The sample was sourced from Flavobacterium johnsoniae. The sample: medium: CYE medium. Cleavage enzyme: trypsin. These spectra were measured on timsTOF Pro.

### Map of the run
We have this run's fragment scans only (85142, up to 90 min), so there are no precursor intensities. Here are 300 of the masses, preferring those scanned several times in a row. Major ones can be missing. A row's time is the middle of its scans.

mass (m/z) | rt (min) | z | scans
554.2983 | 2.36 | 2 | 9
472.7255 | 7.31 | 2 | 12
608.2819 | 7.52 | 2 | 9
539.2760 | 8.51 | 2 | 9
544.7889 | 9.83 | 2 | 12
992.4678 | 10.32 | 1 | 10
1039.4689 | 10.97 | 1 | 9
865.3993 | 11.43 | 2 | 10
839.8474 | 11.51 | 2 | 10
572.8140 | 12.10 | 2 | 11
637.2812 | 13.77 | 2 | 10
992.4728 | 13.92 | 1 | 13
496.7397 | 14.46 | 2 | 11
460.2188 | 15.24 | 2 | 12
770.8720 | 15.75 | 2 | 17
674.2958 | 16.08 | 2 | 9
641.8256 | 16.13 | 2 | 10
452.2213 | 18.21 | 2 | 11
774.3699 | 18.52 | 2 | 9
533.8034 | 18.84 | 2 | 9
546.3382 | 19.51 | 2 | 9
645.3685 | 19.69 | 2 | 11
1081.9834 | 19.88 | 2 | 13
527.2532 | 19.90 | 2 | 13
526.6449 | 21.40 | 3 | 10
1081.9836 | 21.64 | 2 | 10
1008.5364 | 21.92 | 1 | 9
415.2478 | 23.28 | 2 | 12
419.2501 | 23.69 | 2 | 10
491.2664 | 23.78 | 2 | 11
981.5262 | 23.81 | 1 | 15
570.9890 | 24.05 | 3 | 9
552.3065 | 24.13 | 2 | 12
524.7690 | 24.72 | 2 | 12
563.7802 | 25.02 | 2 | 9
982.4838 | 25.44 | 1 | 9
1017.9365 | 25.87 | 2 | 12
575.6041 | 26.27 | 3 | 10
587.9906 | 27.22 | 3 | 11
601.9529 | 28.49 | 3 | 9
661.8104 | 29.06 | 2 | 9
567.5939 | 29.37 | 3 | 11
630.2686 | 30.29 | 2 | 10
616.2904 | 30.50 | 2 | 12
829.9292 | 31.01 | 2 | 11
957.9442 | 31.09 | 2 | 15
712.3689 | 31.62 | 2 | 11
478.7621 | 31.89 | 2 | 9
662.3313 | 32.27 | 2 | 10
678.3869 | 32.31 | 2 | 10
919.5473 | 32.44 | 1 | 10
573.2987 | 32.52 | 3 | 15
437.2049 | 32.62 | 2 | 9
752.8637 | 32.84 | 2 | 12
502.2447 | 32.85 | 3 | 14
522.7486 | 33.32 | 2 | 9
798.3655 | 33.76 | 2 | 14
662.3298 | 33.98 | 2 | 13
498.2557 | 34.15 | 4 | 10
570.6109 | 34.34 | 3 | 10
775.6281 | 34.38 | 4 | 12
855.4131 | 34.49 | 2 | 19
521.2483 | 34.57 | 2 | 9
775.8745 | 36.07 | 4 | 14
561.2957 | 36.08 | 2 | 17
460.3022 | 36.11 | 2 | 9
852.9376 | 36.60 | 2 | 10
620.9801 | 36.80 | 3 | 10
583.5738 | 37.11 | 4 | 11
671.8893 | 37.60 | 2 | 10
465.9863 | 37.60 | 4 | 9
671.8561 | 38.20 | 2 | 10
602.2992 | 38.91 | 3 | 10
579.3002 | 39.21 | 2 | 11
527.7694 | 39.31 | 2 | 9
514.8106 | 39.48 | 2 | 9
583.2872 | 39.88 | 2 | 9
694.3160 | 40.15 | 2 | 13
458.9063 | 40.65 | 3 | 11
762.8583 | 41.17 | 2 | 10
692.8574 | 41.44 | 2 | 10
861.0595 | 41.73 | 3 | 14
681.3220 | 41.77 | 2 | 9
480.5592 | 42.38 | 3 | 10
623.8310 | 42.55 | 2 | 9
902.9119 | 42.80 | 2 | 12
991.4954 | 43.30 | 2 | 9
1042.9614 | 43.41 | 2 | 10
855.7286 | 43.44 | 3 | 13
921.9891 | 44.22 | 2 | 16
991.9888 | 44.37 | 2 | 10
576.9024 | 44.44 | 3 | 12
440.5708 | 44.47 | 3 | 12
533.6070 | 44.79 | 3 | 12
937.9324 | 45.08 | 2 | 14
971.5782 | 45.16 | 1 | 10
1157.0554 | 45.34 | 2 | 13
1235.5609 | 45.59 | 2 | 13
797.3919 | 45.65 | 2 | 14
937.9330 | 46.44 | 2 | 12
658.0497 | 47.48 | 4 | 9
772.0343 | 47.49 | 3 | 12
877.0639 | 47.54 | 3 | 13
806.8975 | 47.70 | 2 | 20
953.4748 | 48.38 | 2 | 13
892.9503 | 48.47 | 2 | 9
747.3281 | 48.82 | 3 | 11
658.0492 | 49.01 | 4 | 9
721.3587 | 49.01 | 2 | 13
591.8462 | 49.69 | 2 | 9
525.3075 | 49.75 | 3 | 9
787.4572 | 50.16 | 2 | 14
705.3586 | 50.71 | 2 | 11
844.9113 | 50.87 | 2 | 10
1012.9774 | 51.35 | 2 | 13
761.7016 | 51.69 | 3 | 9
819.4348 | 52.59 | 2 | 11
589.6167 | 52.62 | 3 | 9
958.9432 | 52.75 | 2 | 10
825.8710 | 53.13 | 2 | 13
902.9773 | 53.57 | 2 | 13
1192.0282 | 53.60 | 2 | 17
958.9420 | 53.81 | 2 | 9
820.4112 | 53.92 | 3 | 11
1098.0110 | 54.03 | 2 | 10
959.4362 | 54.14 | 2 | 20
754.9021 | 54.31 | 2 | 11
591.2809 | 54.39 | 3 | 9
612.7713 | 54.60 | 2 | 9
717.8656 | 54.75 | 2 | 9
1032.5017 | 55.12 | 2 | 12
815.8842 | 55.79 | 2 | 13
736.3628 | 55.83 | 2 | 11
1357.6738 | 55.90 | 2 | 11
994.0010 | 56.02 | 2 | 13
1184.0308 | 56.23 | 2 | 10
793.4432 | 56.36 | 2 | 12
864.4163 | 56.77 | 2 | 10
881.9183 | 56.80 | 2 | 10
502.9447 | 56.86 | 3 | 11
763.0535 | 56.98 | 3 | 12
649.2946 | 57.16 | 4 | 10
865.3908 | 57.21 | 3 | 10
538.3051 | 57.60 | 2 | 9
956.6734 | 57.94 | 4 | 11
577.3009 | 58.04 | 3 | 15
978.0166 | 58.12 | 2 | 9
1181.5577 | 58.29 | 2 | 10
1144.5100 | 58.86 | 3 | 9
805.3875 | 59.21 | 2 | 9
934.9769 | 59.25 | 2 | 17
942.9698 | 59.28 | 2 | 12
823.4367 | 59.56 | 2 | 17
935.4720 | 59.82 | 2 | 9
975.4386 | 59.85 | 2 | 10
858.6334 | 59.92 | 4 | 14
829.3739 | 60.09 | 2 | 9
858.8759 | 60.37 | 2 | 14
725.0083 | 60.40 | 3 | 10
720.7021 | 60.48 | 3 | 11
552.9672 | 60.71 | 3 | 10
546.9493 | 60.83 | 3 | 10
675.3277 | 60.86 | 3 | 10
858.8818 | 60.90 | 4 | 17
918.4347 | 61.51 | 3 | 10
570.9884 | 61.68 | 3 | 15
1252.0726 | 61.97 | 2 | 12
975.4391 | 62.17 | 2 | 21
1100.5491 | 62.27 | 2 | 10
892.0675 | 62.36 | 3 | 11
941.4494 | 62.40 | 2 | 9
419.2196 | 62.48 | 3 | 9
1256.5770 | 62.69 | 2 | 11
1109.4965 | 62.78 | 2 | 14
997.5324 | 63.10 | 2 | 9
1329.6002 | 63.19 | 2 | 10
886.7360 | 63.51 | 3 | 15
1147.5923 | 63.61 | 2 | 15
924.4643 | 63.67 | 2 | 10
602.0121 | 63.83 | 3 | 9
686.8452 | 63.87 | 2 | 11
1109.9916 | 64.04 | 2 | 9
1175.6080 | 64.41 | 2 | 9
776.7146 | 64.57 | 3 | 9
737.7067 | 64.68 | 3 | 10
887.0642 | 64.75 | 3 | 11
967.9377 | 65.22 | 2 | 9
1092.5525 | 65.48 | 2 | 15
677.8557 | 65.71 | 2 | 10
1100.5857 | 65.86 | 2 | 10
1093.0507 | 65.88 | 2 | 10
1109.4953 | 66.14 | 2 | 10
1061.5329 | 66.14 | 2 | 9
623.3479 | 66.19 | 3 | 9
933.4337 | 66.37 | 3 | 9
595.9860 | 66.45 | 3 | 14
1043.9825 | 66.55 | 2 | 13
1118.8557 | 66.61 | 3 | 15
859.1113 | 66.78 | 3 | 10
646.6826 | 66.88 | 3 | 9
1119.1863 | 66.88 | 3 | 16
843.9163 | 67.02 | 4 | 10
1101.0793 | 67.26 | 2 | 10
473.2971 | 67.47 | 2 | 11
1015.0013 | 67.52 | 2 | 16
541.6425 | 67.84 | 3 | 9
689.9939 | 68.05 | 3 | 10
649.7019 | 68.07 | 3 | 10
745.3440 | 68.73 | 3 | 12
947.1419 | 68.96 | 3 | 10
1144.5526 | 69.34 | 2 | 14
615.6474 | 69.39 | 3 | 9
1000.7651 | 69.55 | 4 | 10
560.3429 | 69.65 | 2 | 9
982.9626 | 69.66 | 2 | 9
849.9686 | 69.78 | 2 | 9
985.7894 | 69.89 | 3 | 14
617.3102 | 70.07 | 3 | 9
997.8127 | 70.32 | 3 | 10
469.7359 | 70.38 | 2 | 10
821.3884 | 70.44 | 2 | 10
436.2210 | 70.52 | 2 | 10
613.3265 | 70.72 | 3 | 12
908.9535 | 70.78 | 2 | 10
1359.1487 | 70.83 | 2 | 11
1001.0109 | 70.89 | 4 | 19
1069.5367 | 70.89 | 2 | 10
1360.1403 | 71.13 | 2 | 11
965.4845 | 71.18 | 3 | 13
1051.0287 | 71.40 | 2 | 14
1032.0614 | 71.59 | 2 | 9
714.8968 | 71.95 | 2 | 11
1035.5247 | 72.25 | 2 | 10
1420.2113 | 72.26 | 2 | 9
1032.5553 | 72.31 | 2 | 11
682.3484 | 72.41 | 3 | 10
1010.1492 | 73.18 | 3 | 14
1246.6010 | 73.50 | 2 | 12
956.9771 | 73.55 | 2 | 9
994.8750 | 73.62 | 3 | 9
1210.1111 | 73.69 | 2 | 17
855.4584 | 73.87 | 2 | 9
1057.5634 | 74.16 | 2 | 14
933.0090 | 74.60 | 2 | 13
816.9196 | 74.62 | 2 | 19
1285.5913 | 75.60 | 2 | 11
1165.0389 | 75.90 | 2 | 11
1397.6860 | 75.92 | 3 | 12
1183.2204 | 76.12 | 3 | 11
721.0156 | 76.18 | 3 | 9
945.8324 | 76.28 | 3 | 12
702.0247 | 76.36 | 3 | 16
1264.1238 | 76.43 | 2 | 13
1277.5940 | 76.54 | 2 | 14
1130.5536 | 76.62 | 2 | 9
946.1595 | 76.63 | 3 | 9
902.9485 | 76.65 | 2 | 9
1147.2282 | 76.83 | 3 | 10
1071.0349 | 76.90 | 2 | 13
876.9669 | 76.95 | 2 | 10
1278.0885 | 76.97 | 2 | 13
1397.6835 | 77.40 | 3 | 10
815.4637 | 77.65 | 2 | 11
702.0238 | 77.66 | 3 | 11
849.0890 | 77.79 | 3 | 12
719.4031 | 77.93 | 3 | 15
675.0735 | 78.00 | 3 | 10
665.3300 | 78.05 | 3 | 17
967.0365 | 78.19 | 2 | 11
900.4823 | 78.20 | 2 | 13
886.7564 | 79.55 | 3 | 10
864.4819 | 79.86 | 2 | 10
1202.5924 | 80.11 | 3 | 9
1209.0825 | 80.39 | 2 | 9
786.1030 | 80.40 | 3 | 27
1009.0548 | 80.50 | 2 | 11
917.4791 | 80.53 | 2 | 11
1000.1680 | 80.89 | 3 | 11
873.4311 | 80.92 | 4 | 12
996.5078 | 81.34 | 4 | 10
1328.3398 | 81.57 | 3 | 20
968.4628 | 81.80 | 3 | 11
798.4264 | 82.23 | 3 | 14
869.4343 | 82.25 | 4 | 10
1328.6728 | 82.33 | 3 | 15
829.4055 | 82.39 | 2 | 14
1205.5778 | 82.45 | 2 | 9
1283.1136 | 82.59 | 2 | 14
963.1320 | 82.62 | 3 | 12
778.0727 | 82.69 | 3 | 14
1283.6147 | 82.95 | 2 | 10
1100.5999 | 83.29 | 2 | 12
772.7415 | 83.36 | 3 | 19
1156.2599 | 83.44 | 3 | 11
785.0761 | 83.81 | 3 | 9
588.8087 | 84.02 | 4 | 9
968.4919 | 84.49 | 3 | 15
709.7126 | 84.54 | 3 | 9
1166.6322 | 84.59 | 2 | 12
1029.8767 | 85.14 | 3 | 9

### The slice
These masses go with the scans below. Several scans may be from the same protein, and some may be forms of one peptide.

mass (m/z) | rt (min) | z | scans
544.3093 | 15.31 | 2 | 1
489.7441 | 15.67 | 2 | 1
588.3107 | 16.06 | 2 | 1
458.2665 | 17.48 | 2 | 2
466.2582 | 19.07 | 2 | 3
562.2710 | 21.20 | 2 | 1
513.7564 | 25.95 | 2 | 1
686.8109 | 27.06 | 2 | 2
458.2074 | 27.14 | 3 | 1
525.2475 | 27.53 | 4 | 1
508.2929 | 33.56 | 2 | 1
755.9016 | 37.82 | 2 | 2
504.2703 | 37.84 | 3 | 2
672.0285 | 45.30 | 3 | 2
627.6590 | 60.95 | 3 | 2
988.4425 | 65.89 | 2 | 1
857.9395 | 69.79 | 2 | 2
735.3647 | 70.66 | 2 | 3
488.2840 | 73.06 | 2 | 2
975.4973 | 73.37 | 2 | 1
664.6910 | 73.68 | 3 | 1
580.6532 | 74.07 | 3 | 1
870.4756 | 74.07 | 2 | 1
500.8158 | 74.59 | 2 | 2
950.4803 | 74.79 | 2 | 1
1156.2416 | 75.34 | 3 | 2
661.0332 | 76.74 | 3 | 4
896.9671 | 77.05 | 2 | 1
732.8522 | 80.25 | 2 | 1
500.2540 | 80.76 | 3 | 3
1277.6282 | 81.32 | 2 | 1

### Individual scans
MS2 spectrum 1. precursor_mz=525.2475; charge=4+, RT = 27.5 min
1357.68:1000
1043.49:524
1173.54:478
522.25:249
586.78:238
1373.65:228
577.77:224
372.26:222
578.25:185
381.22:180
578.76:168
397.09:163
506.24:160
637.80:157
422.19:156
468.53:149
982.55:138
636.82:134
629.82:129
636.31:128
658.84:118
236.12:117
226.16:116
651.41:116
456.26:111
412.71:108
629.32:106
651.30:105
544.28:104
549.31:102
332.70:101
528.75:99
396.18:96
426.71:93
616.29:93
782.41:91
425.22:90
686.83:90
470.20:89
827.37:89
Interpreted peaks: none
Assignment: unassigned

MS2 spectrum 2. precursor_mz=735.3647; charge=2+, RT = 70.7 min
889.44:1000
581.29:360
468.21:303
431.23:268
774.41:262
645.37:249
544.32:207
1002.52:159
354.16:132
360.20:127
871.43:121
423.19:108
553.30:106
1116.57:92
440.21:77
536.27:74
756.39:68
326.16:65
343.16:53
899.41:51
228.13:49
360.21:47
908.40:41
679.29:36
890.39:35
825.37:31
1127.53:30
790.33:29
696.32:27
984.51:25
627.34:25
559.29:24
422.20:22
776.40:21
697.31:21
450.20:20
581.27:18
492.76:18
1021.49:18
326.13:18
Interpreted peaks: none
Assignment: unidentified

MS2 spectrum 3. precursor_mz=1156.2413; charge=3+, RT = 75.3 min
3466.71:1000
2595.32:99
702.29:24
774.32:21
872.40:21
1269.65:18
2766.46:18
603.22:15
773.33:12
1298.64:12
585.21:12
Interpreted peaks: 1269.65 [y27²⁺]; 2595.32 [y28]; 603.22 [b6]; 702.29 [b7]; 773.33 [b8]; 872.40 [b9]; 585.21 [b6-H2O]; 3466.71 [parent]
Assignment: AEEGDTVAVGAVVC[+57.0215]LIDTDAAKPAGSGSAAPAAEAPK
Match probability: 60%
Lower-ranked matches: other, 40%

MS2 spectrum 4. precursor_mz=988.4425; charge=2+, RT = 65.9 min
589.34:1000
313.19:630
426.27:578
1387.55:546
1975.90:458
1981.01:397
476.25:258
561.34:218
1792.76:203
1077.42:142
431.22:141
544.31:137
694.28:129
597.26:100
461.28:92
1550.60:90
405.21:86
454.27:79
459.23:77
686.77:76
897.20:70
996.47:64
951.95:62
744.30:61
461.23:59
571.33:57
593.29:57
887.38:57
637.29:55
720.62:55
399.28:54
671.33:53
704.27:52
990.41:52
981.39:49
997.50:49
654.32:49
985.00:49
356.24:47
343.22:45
Interpreted peaks: 597.26 [y5]; 744.30 [y6]; 1387.55 [y12]; 694.28 [y12²⁺]; 1550.60 [y13]; 313.19 [b3]; 426.27 [b4]; 589.34 [b5]; 887.38 [y15-H2O²⁺]; 571.33 [b5-H2O]; 997.50 [b9-NH3]; 561.34 [a5]; 405.21 [internal-QLY]
Assignment: ALQLYPDVNSMM[+15.9949]DGDYK
Match probability: 65%
Lower-ranked matches: ALQLYPDVNSM[+15.9949]MDGDYK, 25%
Positional isomers that this scan does not fully resolve.

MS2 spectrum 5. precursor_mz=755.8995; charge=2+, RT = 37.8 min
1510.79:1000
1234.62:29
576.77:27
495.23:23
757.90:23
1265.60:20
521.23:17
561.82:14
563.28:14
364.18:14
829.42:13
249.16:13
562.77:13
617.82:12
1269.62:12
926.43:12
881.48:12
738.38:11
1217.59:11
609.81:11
Interpreted peaks: 1234.62 [y10]; 617.82 [y10²⁺]; 364.18 [b3]; 926.43 [b7]; 576.77 [b9²⁺]; 1265.60 [b10]; 1217.59 [y10-NH3]; 249.16 [a2]
Assignment: YLSEYRNPELVK
Match probability: 90%

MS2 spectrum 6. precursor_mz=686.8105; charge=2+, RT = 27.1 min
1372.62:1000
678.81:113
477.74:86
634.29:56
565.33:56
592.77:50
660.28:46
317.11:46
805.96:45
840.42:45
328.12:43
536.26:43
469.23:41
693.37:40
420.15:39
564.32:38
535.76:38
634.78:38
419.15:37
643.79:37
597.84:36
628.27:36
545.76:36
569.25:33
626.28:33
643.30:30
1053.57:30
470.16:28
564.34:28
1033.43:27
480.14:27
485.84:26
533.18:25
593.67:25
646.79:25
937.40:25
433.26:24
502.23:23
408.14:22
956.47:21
Interpreted peaks: 564.32 [y4]; 693.37 [y5]; 477.74 [y7²⁺]; 592.77 [y9²⁺]; 643.30 [y10²⁺]; 419.15 [b4]; 533.18 [b5]; 433.26 [y3-NH3]; 469.23 [y7-NH3²⁺]; 634.29 [y10-H2O²⁺]; 634.78 [y10-NH3²⁺]; 1033.43 [b9-H2O]; 1372.62 [parent]
Assignment: STDDNFENKFR
Match probability: 99%

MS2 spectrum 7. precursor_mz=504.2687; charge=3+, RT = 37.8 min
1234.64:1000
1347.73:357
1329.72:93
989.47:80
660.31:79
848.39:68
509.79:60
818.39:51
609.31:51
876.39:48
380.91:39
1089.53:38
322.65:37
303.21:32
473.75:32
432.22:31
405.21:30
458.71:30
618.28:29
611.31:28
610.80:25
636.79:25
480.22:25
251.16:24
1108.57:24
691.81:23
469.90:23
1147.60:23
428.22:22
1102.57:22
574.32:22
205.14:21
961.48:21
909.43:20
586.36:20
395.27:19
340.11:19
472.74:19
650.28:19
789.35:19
Interpreted peaks: 509.79 [y8²⁺]; 1147.60 [y9]; 1234.64 [y10]; 1347.73 [y11]; 609.31 [y10-NH3²⁺]; 1329.72 [y11-H2O]
Assignment: YLSEYRNPELVK
Match probability: 90%

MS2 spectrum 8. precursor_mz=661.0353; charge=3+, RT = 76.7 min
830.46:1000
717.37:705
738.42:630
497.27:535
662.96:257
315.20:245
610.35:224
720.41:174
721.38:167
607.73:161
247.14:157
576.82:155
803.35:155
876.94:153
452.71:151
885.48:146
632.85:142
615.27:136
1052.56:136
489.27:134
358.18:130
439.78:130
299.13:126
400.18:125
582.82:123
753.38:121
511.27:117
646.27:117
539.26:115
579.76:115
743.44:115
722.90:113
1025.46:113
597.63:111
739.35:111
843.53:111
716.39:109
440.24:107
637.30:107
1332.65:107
Interpreted peaks: 315.20 [y3]; 717.37 [y7]; 830.46 [y8]; 497.27 [b5]; 610.35 [b6]; 738.42 [b7]; 1052.56 [b9]; 720.41 [b7-H2O]; 721.38 [b7-NH3]
Assignment: SPAQILQWQVLSN[+0.9840]TVPAK
Match probability: 75%
Lower-ranked matches: other, 25%

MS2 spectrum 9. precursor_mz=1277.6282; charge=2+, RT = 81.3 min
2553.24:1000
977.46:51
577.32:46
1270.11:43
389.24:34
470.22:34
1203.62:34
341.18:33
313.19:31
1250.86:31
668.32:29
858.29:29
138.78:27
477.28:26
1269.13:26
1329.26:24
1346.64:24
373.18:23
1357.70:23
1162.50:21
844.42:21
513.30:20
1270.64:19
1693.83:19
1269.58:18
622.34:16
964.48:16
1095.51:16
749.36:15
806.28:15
Interpreted peaks: 389.24 [y3]; 577.32 [y5]; 964.48 [y8]; 313.19 [b3]; 513.30 [b5]; 977.46 [b9]; 844.42 [b8-H2O]; 2553.24 [parent]
Assignment: IQALSSDFDIEQLEC[+57.0215]NLTSLEK via the M+1 peak
Match probability: 90%

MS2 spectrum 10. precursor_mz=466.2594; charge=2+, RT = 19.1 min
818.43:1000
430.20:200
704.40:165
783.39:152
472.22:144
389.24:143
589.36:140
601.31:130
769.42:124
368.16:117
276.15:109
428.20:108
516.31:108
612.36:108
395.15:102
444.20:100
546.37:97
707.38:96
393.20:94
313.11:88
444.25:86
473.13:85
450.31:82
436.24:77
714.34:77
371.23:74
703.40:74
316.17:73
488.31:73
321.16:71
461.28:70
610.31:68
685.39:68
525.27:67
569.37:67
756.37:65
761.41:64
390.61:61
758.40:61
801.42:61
Interpreted peaks: 276.15 [y2]; 389.24 [y3]; 488.31 [y4]; 589.36 [y5]; 703.40 [y6]; 818.43 [y7]; 444.20 [b4]; 371.23 [y3-H2O]; 685.39 [y6-H2O]; 525.27 [b5-H2O]
Assignment: IDNTVIEK
Match probability: 99%

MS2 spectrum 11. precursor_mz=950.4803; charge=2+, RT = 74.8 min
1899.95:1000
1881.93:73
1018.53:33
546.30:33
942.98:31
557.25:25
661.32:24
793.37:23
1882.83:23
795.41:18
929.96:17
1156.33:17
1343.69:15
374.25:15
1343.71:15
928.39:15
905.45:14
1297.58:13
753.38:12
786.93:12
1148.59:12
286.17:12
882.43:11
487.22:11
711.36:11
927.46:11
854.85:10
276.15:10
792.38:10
Interpreted peaks: 374.25 [y3]; 546.30 [y5]; 661.32 [y6]; 792.38 [y7]; 905.45 [y8]; 1018.53 [y9]; 1343.69 [y12]; 557.25 [b5]; 753.38 [b7]; 882.43 [b8]; 286.17 [a3]; 1899.95 [parent]
Assignment: EALENPVELLMN[+0.9840]GDAKR
Match probability: 90%

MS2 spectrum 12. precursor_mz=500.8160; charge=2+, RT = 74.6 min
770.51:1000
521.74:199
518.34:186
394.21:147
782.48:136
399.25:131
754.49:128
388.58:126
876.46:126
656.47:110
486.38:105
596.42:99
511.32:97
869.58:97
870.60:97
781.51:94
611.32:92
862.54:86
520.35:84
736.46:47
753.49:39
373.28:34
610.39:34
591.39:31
Interpreted peaks: 373.28 [y3]; 656.47 [y6]; 770.51 [y7]; 869.58 [y8]; 753.49 [y7-NH3]; 611.32 [b6-NH3]
Assignment: MVNLGLLIK
Match probability: 99%

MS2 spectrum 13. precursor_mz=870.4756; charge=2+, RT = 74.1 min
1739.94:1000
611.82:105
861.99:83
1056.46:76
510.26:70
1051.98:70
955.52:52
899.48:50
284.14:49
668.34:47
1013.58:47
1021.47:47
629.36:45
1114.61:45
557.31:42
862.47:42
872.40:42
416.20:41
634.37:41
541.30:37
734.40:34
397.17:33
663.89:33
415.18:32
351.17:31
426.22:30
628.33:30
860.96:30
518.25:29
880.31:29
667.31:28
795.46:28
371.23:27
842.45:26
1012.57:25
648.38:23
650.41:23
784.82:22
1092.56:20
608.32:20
Interpreted peaks: 648.38 [y5]; 899.48 [y7]; 1012.57 [y8]; 557.31 [y9²⁺]; 415.18 [b4]; 955.52 [b9]; 1092.56 [b10]; 397.17 [b4-H2O]; 510.26 [b5-H2O]; 668.34 [b12-H2O²⁺]; 1739.94 [parent]
Assignment: EGIDIVTINHFNVLR
Match probability: 90%

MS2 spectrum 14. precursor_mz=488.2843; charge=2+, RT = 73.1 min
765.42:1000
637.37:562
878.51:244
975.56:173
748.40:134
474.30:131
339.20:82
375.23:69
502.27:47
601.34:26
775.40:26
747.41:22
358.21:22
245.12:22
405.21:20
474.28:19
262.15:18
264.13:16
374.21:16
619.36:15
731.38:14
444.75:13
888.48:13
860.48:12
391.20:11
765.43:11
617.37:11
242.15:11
Interpreted peaks: 262.15 [y2]; 375.23 [y3]; 474.30 [y4]; 637.37 [y5]; 765.42 [y6]; 878.51 [y7]; 339.20 [b3]; 502.27 [b4]; 601.34 [b5]; 245.12 [y2-NH3]; 358.21 [y3-NH3]; 619.36 [y5-H2O]; 747.41 [y6-H2O]; 748.40 [y6-NH3]; 374.21 [y6-H2O²⁺]; 975.56 [parent]; 242.15 [internal-IQ]; 391.20 [internal-QYV]; 405.21 [internal-IQY]
Assignment: PIQYVLSR
Match probability: 99%

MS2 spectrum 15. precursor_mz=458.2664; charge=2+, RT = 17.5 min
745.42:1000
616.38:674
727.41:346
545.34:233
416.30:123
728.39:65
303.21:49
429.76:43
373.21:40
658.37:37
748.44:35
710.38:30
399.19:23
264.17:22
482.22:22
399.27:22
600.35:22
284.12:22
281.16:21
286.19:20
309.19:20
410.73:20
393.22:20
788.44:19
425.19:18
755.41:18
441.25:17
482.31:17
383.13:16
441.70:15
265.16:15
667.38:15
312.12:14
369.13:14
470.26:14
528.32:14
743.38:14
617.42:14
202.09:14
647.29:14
Interpreted peaks: 303.21 [y2]; 416.30 [y3]; 545.34 [y4]; 616.38 [y5]; 745.42 [y6]; 373.21 [y6²⁺]; 429.76 [y7²⁺]; 286.19 [y2-NH3]; 399.27 [y3-NH3]; 264.17 [y4-H2O²⁺]; 727.41 [y6-H2O]; 728.39 [y6-NH3]; 482.22 [b5-H2O]
Assignment: GIEAEIKR
Match probability: 99%

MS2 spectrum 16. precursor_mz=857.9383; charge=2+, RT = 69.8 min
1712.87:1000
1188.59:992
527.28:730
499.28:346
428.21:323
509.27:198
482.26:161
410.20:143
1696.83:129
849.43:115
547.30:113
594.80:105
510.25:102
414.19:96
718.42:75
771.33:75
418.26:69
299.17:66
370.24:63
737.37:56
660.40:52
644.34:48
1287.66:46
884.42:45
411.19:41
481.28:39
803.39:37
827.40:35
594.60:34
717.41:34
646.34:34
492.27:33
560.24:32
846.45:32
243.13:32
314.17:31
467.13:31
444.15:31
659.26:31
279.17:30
Interpreted peaks: 418.26 [y4]; 547.30 [y5]; 660.40 [y6]; 717.41 [y7]; 846.45 [y8]; 1188.59 [y11]; 594.80 [y11²⁺]; 1287.66 [y12]; 644.34 [y12²⁺]; 243.13 [b2]; 314.17 [b3]; 428.21 [b4]; 527.28 [b5]; 410.20 [b4-H2O]; 411.19 [b4-NH3]; 509.27 [b5-H2O]; 510.25 [b5-NH3]; 499.28 [a5]; 849.43 [parent-NH3²⁺]; 299.17 [internal-LAN]
Assignment: ELANVPNMEGLELASK
Match probability: 99%

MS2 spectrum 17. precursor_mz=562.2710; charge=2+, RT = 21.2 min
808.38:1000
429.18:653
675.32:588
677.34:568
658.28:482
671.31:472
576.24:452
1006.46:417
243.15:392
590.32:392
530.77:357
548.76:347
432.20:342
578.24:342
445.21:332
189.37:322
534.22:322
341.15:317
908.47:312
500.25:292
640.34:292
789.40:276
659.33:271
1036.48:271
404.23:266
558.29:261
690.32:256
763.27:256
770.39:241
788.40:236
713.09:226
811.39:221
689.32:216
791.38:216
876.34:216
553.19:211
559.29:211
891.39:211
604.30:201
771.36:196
Interpreted peaks: 590.32 [y5]; 677.34 [y6]; 808.38 [y7]; 1036.48 [y9]; 534.22 [b5]; 763.27 [b7]; 891.39 [b8]; 659.33 [y6-H2O]; 791.38 [y7-NH3]; 429.18 [b4-H2O]
Assignment: SEVMSDNKIT
Match probability: 99%

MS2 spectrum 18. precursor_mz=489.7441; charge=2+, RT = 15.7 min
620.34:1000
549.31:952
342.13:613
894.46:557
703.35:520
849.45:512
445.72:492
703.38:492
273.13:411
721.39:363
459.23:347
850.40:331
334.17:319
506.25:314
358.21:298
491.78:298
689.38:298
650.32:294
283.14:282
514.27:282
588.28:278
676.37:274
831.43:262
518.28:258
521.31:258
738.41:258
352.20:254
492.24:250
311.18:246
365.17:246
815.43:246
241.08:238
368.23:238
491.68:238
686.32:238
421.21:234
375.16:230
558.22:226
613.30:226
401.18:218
Interpreted peaks: none
Assignment: no confident match

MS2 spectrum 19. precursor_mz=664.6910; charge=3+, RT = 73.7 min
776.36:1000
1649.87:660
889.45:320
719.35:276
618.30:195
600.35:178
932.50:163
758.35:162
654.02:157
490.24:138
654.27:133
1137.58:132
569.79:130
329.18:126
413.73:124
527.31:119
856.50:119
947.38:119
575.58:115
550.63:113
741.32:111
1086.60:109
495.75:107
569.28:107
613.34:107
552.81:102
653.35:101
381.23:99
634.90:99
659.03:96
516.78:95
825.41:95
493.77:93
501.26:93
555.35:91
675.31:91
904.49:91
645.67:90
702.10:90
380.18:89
Interpreted peaks: 490.24 [y3]; 618.30 [y4]; 719.35 [y5]; 776.36 [y6]; 889.45 [y7]; 495.75 [y8²⁺]; 1137.58 [y9]; 569.28 [y9²⁺]; 329.18 [b3]; 527.31 [b5]; 758.35 [y6-H2O]; 380.18 [y6-NH3²⁺]; 1086.60 [b10-NH3]; 600.35 [b11-NH3²⁺]; 659.03 [parent-NH3³⁺]; 569.79 [y9²⁺+i]
Assignment: AKEVVNTIFTIGTQEWR
Match probability: 99%

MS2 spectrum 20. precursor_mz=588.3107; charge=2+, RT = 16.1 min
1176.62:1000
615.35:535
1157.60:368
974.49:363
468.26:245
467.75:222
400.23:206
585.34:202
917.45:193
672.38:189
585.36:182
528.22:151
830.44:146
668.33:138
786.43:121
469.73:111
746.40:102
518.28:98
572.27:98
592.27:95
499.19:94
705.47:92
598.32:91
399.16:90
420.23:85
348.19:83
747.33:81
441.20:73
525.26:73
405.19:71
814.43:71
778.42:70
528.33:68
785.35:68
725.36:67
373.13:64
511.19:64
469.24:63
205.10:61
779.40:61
Interpreted peaks: 400.23 [y3]; 528.33 [y4]; 585.34 [y5]; 672.38 [y6]; 786.43 [y7]
Assignment: ELFNSGKPQR
Match probability: 90%

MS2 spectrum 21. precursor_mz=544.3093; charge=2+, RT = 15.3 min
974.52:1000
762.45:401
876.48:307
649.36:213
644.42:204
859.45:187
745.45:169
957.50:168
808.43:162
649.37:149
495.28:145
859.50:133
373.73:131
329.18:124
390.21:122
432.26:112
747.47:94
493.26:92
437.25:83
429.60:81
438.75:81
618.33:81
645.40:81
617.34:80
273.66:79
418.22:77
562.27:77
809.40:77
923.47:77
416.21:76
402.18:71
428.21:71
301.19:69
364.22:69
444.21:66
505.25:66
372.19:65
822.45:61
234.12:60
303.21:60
Against scan 10, this peptide measures about 156.10 Da heavier. The peaks in common include scan 10's b4. Shifted by that mass: that scan's y2 to 432.26 (y3 here), y4 to 644.42 (y5 here), y5 to 745.45 (y6 here), y6 to 859.50 (y7 here), y7 to 974.52 (y8 here).
Interpreted peaks: 303.21 [y2]; 432.26 [y3]; 644.42 [y5]; 745.45 [y6]; 859.50 [y7]; 974.52 [y8]; 444.21 [b4]; 364.22 [y6-H2O²⁺]; 957.50 [y8-NH3]
Assignment: IDNTVIEKR
Match probability: 99%

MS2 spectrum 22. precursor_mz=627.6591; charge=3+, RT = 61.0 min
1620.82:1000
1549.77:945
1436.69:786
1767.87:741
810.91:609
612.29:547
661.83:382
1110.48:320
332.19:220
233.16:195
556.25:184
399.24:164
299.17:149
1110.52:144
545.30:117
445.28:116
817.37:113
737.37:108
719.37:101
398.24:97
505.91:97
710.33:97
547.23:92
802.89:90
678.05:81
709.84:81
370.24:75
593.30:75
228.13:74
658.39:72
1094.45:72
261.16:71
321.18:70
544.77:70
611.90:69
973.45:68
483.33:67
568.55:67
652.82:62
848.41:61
Interpreted peaks: 321.18 [y3]; 1110.48 [y10]; 612.29 [y11²⁺]; 661.83 [y12²⁺]; 1436.69 [y13]; 1549.77 [y14]; 1620.82 [y15]; 810.91 [y15²⁺]; 1767.87 [y16]; 261.16 [b2]; 332.19 [b3]; 445.28 [b4]; 658.39 [b6]; 737.37 [b13²⁺]; 547.23 [y10-NH3²⁺]; 652.82 [y12-H2O²⁺]; 709.84 [y13-H2O²⁺]; 710.33 [y13-NH3²⁺]; 233.16 [a2]; 299.17 [internal-ALN]
Assignment: LFALNVINEDKSESSSK
Match probability: 99%

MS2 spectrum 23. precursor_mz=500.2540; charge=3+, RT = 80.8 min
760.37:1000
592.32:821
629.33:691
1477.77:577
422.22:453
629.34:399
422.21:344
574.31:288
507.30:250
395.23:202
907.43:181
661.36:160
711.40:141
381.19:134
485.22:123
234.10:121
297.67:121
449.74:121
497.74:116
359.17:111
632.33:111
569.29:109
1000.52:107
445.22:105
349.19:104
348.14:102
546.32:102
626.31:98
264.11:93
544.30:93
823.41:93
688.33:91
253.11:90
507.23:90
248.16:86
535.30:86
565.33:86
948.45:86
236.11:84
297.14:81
Interpreted peaks: 248.16 [y2]; 395.23 [y3]; 629.33 [y5]; 760.37 [y6]; 907.43 [y7]; 422.22 [b5]; 535.30 [b6]; 592.32 [b7]; 626.31 [b12²⁺]; 445.22 [y7-H2O²⁺]; 234.10 [b3-H2O]; 574.31 [b7-H2O]; 507.30 [a6]
Assignment: HGGLGLGFMSFFTK
Match probability: 99%

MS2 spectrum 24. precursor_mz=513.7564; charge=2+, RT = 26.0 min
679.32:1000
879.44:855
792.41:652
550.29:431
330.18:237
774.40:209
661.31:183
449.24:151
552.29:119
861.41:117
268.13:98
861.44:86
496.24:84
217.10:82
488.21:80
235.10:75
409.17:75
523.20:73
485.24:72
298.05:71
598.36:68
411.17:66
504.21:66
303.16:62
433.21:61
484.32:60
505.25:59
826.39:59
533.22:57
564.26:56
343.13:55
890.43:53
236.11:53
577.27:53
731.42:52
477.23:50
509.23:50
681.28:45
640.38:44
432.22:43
Interpreted peaks: 449.24 [y4]; 550.29 [y5]; 792.41 [y7]; 879.44 [y8]; 235.10 [b2]; 477.23 [b4]; 679.32 [b6]; 774.40 [y7-H2O]; 861.44 [y8-H2O]; 217.10 [b2-H2O]; 330.18 [b3-H2O]; 661.31 [b6-H2O]; 505.25 [parent-NH3²⁺]
Assignment: FSIETTNSK
Match probability: 99%

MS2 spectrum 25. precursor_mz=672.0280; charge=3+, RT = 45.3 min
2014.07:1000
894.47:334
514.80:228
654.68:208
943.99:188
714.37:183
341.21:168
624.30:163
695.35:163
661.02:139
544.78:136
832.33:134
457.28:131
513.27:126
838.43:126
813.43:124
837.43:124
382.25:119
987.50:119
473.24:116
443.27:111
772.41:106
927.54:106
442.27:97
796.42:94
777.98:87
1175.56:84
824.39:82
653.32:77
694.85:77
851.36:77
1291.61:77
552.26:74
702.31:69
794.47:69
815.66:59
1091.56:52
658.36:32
Interpreted peaks: 658.36 [y6]; 772.41 [y7]; 987.50 [y9]; 544.78 [y10²⁺]; 837.43 [y16²⁺]; 341.21 [b3]; 442.27 [b4]; 813.43 [b8]; 796.42 [b8-NH3]; 2014.07 [parent]
Assignment: NLLTGKGEITSQNHGFAVK
Match probability: 90%

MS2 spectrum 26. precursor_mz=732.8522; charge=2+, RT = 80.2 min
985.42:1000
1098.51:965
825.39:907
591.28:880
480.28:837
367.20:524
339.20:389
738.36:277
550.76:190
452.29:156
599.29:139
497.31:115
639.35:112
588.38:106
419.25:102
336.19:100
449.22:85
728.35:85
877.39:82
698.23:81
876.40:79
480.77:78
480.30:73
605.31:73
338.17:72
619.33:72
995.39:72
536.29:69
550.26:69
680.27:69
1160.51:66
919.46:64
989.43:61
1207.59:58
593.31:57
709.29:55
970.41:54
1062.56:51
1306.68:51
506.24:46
Interpreted peaks: 419.25 [y3]; 591.28 [y5]; 738.36 [y6]; 825.39 [y7]; 985.42 [y8]; 1098.51 [y9]; 599.29 [y10²⁺]; 367.20 [b4]; 480.28 [b5]; 339.20 [a4]; 452.29 [a5]
Assignment: [-17.0265]-QGVVLC[+57.0215]SFGDMIR
Match probability: 99%

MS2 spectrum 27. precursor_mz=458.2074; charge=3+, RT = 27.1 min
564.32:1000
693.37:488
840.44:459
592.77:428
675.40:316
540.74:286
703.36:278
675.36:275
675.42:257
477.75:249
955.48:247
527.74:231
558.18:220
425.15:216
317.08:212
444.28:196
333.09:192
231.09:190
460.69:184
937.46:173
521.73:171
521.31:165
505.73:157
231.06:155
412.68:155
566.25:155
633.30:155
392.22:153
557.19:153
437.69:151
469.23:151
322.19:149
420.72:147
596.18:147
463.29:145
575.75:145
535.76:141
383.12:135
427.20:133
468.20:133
Same neutral mass as scan 6, at another charge and at about the same time. Recurring here: scan 6's y4, y5, y7²⁺ and y9²⁺.
Interpreted peaks: 322.19 [y2]; 564.32 [y4]; 693.37 [y5]; 840.44 [y6]; 420.72 [y6²⁺]; 477.75 [y7²⁺]; 592.77 [y9²⁺]; 675.36 [y5-H2O]; 937.46 [y7-NH3]; 469.23 [y7-NH3²⁺]
Assignment: STDDNFENKFR
Match probability: 99%

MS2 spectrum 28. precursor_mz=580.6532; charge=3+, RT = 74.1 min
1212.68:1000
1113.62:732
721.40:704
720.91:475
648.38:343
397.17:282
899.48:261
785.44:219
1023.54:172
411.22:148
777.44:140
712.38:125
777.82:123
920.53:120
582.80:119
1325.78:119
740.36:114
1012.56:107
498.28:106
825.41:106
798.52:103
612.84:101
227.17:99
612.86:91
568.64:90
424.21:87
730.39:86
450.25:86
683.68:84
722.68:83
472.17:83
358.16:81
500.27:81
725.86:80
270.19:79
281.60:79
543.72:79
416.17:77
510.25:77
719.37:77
The same neutral mass as scan 13, in a different charge state and at about the same time. Recurring here: that scan's y5, y7 and y8.
Interpreted peaks: 648.38 [y5]; 785.44 [y6]; 899.48 [y7]; 450.25 [y7²⁺]; 1012.56 [y8]; 1113.62 [y9]; 1212.68 [y10]; 1325.78 [y11]; 720.91 [y12²⁺]; 777.44 [y13²⁺]; 498.28 [y8-NH3²⁺]; 712.38 [y12-NH3²⁺]; 397.17 [b4-H2O]; 510.25 [b5-H2O]
Assignment: EGIDIVTINHFNVLR
Match probability: 99%

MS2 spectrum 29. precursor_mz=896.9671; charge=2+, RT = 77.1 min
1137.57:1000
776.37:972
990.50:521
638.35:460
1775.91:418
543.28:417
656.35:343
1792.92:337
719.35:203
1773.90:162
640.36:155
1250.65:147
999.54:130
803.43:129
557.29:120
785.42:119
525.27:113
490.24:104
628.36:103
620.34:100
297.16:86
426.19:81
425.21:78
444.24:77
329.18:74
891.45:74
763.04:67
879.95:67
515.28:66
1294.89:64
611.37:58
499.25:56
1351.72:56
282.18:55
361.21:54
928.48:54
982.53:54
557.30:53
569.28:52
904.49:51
Relative to scan 19, the neutral mass is about 199.13 Da lighter. Shared peaks include scan 19's y3, y5, y6, y9 and y9²⁺.
Interpreted peaks: 490.24 [y3]; 719.35 [y5]; 776.37 [y6]; 990.50 [y8]; 1137.57 [y9]; 569.28 [y9²⁺]; 1250.65 [y10]; 1351.72 [y11]; 543.28 [b5]; 656.35 [b6]; 803.43 [b7]; 904.49 [b8]; 425.21 [b4-NH3]; 525.27 [b5-H2O]; 638.35 [b6-H2O]; 785.42 [b7-H2O]; 999.54 [b9-H2O]; 515.28 [a5]; 628.36 [a6]; 1792.92 [parent]; 329.18 [internal-NTI]
Assignment: EVVNTIFTIGTQEWR
Match probability: 99%

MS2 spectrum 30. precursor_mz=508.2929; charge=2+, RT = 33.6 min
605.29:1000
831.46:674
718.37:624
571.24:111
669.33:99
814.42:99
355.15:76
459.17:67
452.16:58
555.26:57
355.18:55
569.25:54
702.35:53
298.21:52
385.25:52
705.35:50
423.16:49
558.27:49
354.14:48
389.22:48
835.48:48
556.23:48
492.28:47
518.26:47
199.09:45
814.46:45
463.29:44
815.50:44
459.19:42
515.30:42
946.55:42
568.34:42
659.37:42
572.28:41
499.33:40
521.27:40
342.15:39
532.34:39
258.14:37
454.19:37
Interpreted peaks: 389.22 [y3]; 518.26 [y4]; 605.29 [y5]; 718.37 [y6]; 831.46 [y7]; 258.14 [y2-NH3]; 459.19 [internal-SENQ]
Assignment: ALLLSENQK
Match probability: 99%

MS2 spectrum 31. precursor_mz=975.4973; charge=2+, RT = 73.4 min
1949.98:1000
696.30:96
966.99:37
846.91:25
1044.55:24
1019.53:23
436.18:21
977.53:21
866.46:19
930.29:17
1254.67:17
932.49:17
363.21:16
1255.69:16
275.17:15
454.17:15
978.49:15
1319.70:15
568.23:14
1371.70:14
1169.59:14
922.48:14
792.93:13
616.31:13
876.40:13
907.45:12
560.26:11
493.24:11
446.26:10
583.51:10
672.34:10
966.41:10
Interpreted peaks: 275.17 [y2]; 1044.55 [y8]; 1254.67 [y10]; 792.93 [y13²⁺]; 866.46 [y14²⁺]; 696.30 [b6]; 1019.53 [b9]; 966.99 [parent-NH3²⁺]; 1949.98 [parent]
Assignment: SMFSKDPIINLENWQK
Match probability: 90%

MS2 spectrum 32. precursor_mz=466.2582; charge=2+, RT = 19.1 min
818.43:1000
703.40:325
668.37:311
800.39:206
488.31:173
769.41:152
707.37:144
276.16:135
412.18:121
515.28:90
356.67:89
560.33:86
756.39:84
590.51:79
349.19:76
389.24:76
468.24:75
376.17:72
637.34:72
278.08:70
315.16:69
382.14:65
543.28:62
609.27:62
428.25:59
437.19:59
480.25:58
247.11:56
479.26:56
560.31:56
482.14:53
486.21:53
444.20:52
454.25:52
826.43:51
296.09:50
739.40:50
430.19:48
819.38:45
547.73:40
The same precursor as scan 10 and at about the same time. Recurring here: that scan's y2, y3, y4, y6 and y7.
Interpreted peaks: 276.16 [y2]; 389.24 [y3]; 488.31 [y4]; 703.40 [y6]; 818.43 [y7]; 543.28 [b5]; 315.16 [a3]; 515.28 [a5]; 428.25 [internal-NTVI]
Assignment: IDNTVIEK
Match probability: 95%

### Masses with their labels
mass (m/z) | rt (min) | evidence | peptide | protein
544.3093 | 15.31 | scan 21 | IDNTVIEKR | Sodium/hydrogen exchanger (A5FD70)
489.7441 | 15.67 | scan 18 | unknown | -
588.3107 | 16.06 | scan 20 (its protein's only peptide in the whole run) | ELFNSGKPQR | Peptidase S24 (A0A1J7BU62) (rests on one peptide)
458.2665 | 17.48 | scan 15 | GIEAEIKR | Dihydrolipoyllysine-residue succinyltransferase component of 2-oxoglutarate dehydrogenase complex (A5FKI1)
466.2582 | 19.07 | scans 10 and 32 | IDNTVIEK | Sodium/hydrogen exchanger (A5FD70)
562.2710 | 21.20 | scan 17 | SEVMSDNKIT | Patatin (A5FFS8)
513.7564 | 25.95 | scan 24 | FSIETTNSK | Hydrogenase expression/formation protein HypD (A5FCZ4)
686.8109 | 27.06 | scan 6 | STDDNFENKFR | Probable protein-translocating porin PorT (A0A1M6QV27)
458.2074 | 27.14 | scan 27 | STDDNFENKFR | Probable protein-translocating porin PorT (A0A1M6QV27)
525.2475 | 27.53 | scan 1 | unknown | -
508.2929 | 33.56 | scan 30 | ALLLSENQK | Sulfite reductase (Ferredoxin) (A5FJT6)
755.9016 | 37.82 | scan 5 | YLSEYRNPELVK | Hydrogenase expression/formation protein HypD (A5FCZ4)
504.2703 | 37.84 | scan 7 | YLSEYRNPELVK | Hydrogenase expression/formation protein HypD (A5FCZ4)
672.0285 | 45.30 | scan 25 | NLLTGKGEITSQNHGFAVK | carA
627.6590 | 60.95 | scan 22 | LFALNVINEDKSESSSK | Sodium/hydrogen exchanger (A5FD70)
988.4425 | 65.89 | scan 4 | ALQLYPDVNSMM[+15.9949]DGDYK (site uncertain) | Dihydrolipoyllysine-residue succinyltransferase component of 2-oxoglutarate dehydrogenase complex (A5FKI1)
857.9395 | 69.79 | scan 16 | ELANVPNMEGLELASK | carA
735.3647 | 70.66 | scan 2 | unknown | -
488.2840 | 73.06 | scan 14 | PIQYVLSR | CSN3 of Bos taurus, a contaminant
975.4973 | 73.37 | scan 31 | SMFSKDPIINLENWQK | Probable protein-translocating porin PorT (A0A1M6QV27)
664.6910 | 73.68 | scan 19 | AKEVVNTIFTIGTQEWR | Hydrogenase expression/formation protein HypD (A5FCZ4)
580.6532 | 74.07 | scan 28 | EGIDIVTINHFNVLR | Patatin (A5FFS8)
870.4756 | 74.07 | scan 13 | EGIDIVTINHFNVLR | Patatin (A5FFS8)
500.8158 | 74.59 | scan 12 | MVNLGLLIK | Sodium/hydrogen exchanger (A5FD70)
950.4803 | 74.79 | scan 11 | EALENPVELLMN[+0.9840]GDAKR | Dihydrolipoyllysine-residue succinyltransferase component of 2-oxoglutarate dehydrogenase complex (A5FKI1)
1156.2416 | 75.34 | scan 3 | AEEGDTVAVGAVVC[+57.0215]LIDTDAAKPAGSGSAAPAAEAPK (uncertain) | Dihydrolipoyllysine-residue succinyltransferase component of 2-oxoglutarate dehydrogenase complex (A5FKI1), if the peptide is right
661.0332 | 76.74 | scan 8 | SPAQILQWQVLSN[+0.9840]TVPAK (uncertain) | CSN3 of Bos taurus, a contaminant, if the peptide is right
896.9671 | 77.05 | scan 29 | EVVNTIFTIGTQEWR | Hydrogenase expression/formation protein HypD (A5FCZ4)
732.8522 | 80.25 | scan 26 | [-17.0265]-QGVVLC[+57.0215]SFGDMIR | Hydrogenase expression/formation protein HypD (A5FCZ4)
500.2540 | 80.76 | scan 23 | HGGLGLGFMSFFTK | Dihydrolipoyllysine-residue succinyltransferase component of 2-oxoglutarate dehydrogenase complex (A5FKI1)
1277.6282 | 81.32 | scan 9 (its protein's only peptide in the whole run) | IQALSSDFDIEQLEC[+57.0215]NLTSLEK via the M+1 peak | DUF3037 domain-containing protein (A0A1M5PBC6) (rests on one peptide)

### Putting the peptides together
- Scans 4, 11, 15 and 23: 4 peptides of Dihydrolipoyllysine-residue succinyltransferase component of 2-oxoglutarate dehydrogenase complex (Fjoh_1255, A5FKI1). These scans cover residues 229-242, 247-263, 296-303 and 395-411 of its 415 residues. Scan 3 may belong here too.
- Scans 5, 7, 19, 24, 26 and 29: 5 peptides of Hydrogenase expression/formation protein HypD (Fjoh_3912, A5FCZ4). These scans cover residues 3-14, 81-93, 258-274 and 299-307 of its 358 residues.
- Scans 6, 27 and 31: 2 peptides of Probable protein-translocating porin PorT (SAMN05444388_101475, A0A1M6QV27). These scans cover residues 23-38 and 159-169 of its 237 residues.
- Scans 10, 12, 21, 22 and 32: 4 peptides of Sodium/hydrogen exchanger (Fjoh_3830, A5FD70). These scans cover residues 435-443, 451-467 and 678-686 of its 706 residues.
- Scans 13, 17 and 28: 2 peptides of Patatin (Fjoh_2927, A5FFS8). These scans cover residues 79-93 and 292-301 of its 301 residues.
- Scans 16 and 25: 2 peptides of Carbamoyl phosphate synthase small chain (carA, A0A1M5L6Y3). These scans cover residues 149-164 and 287-305 of its 372 residues.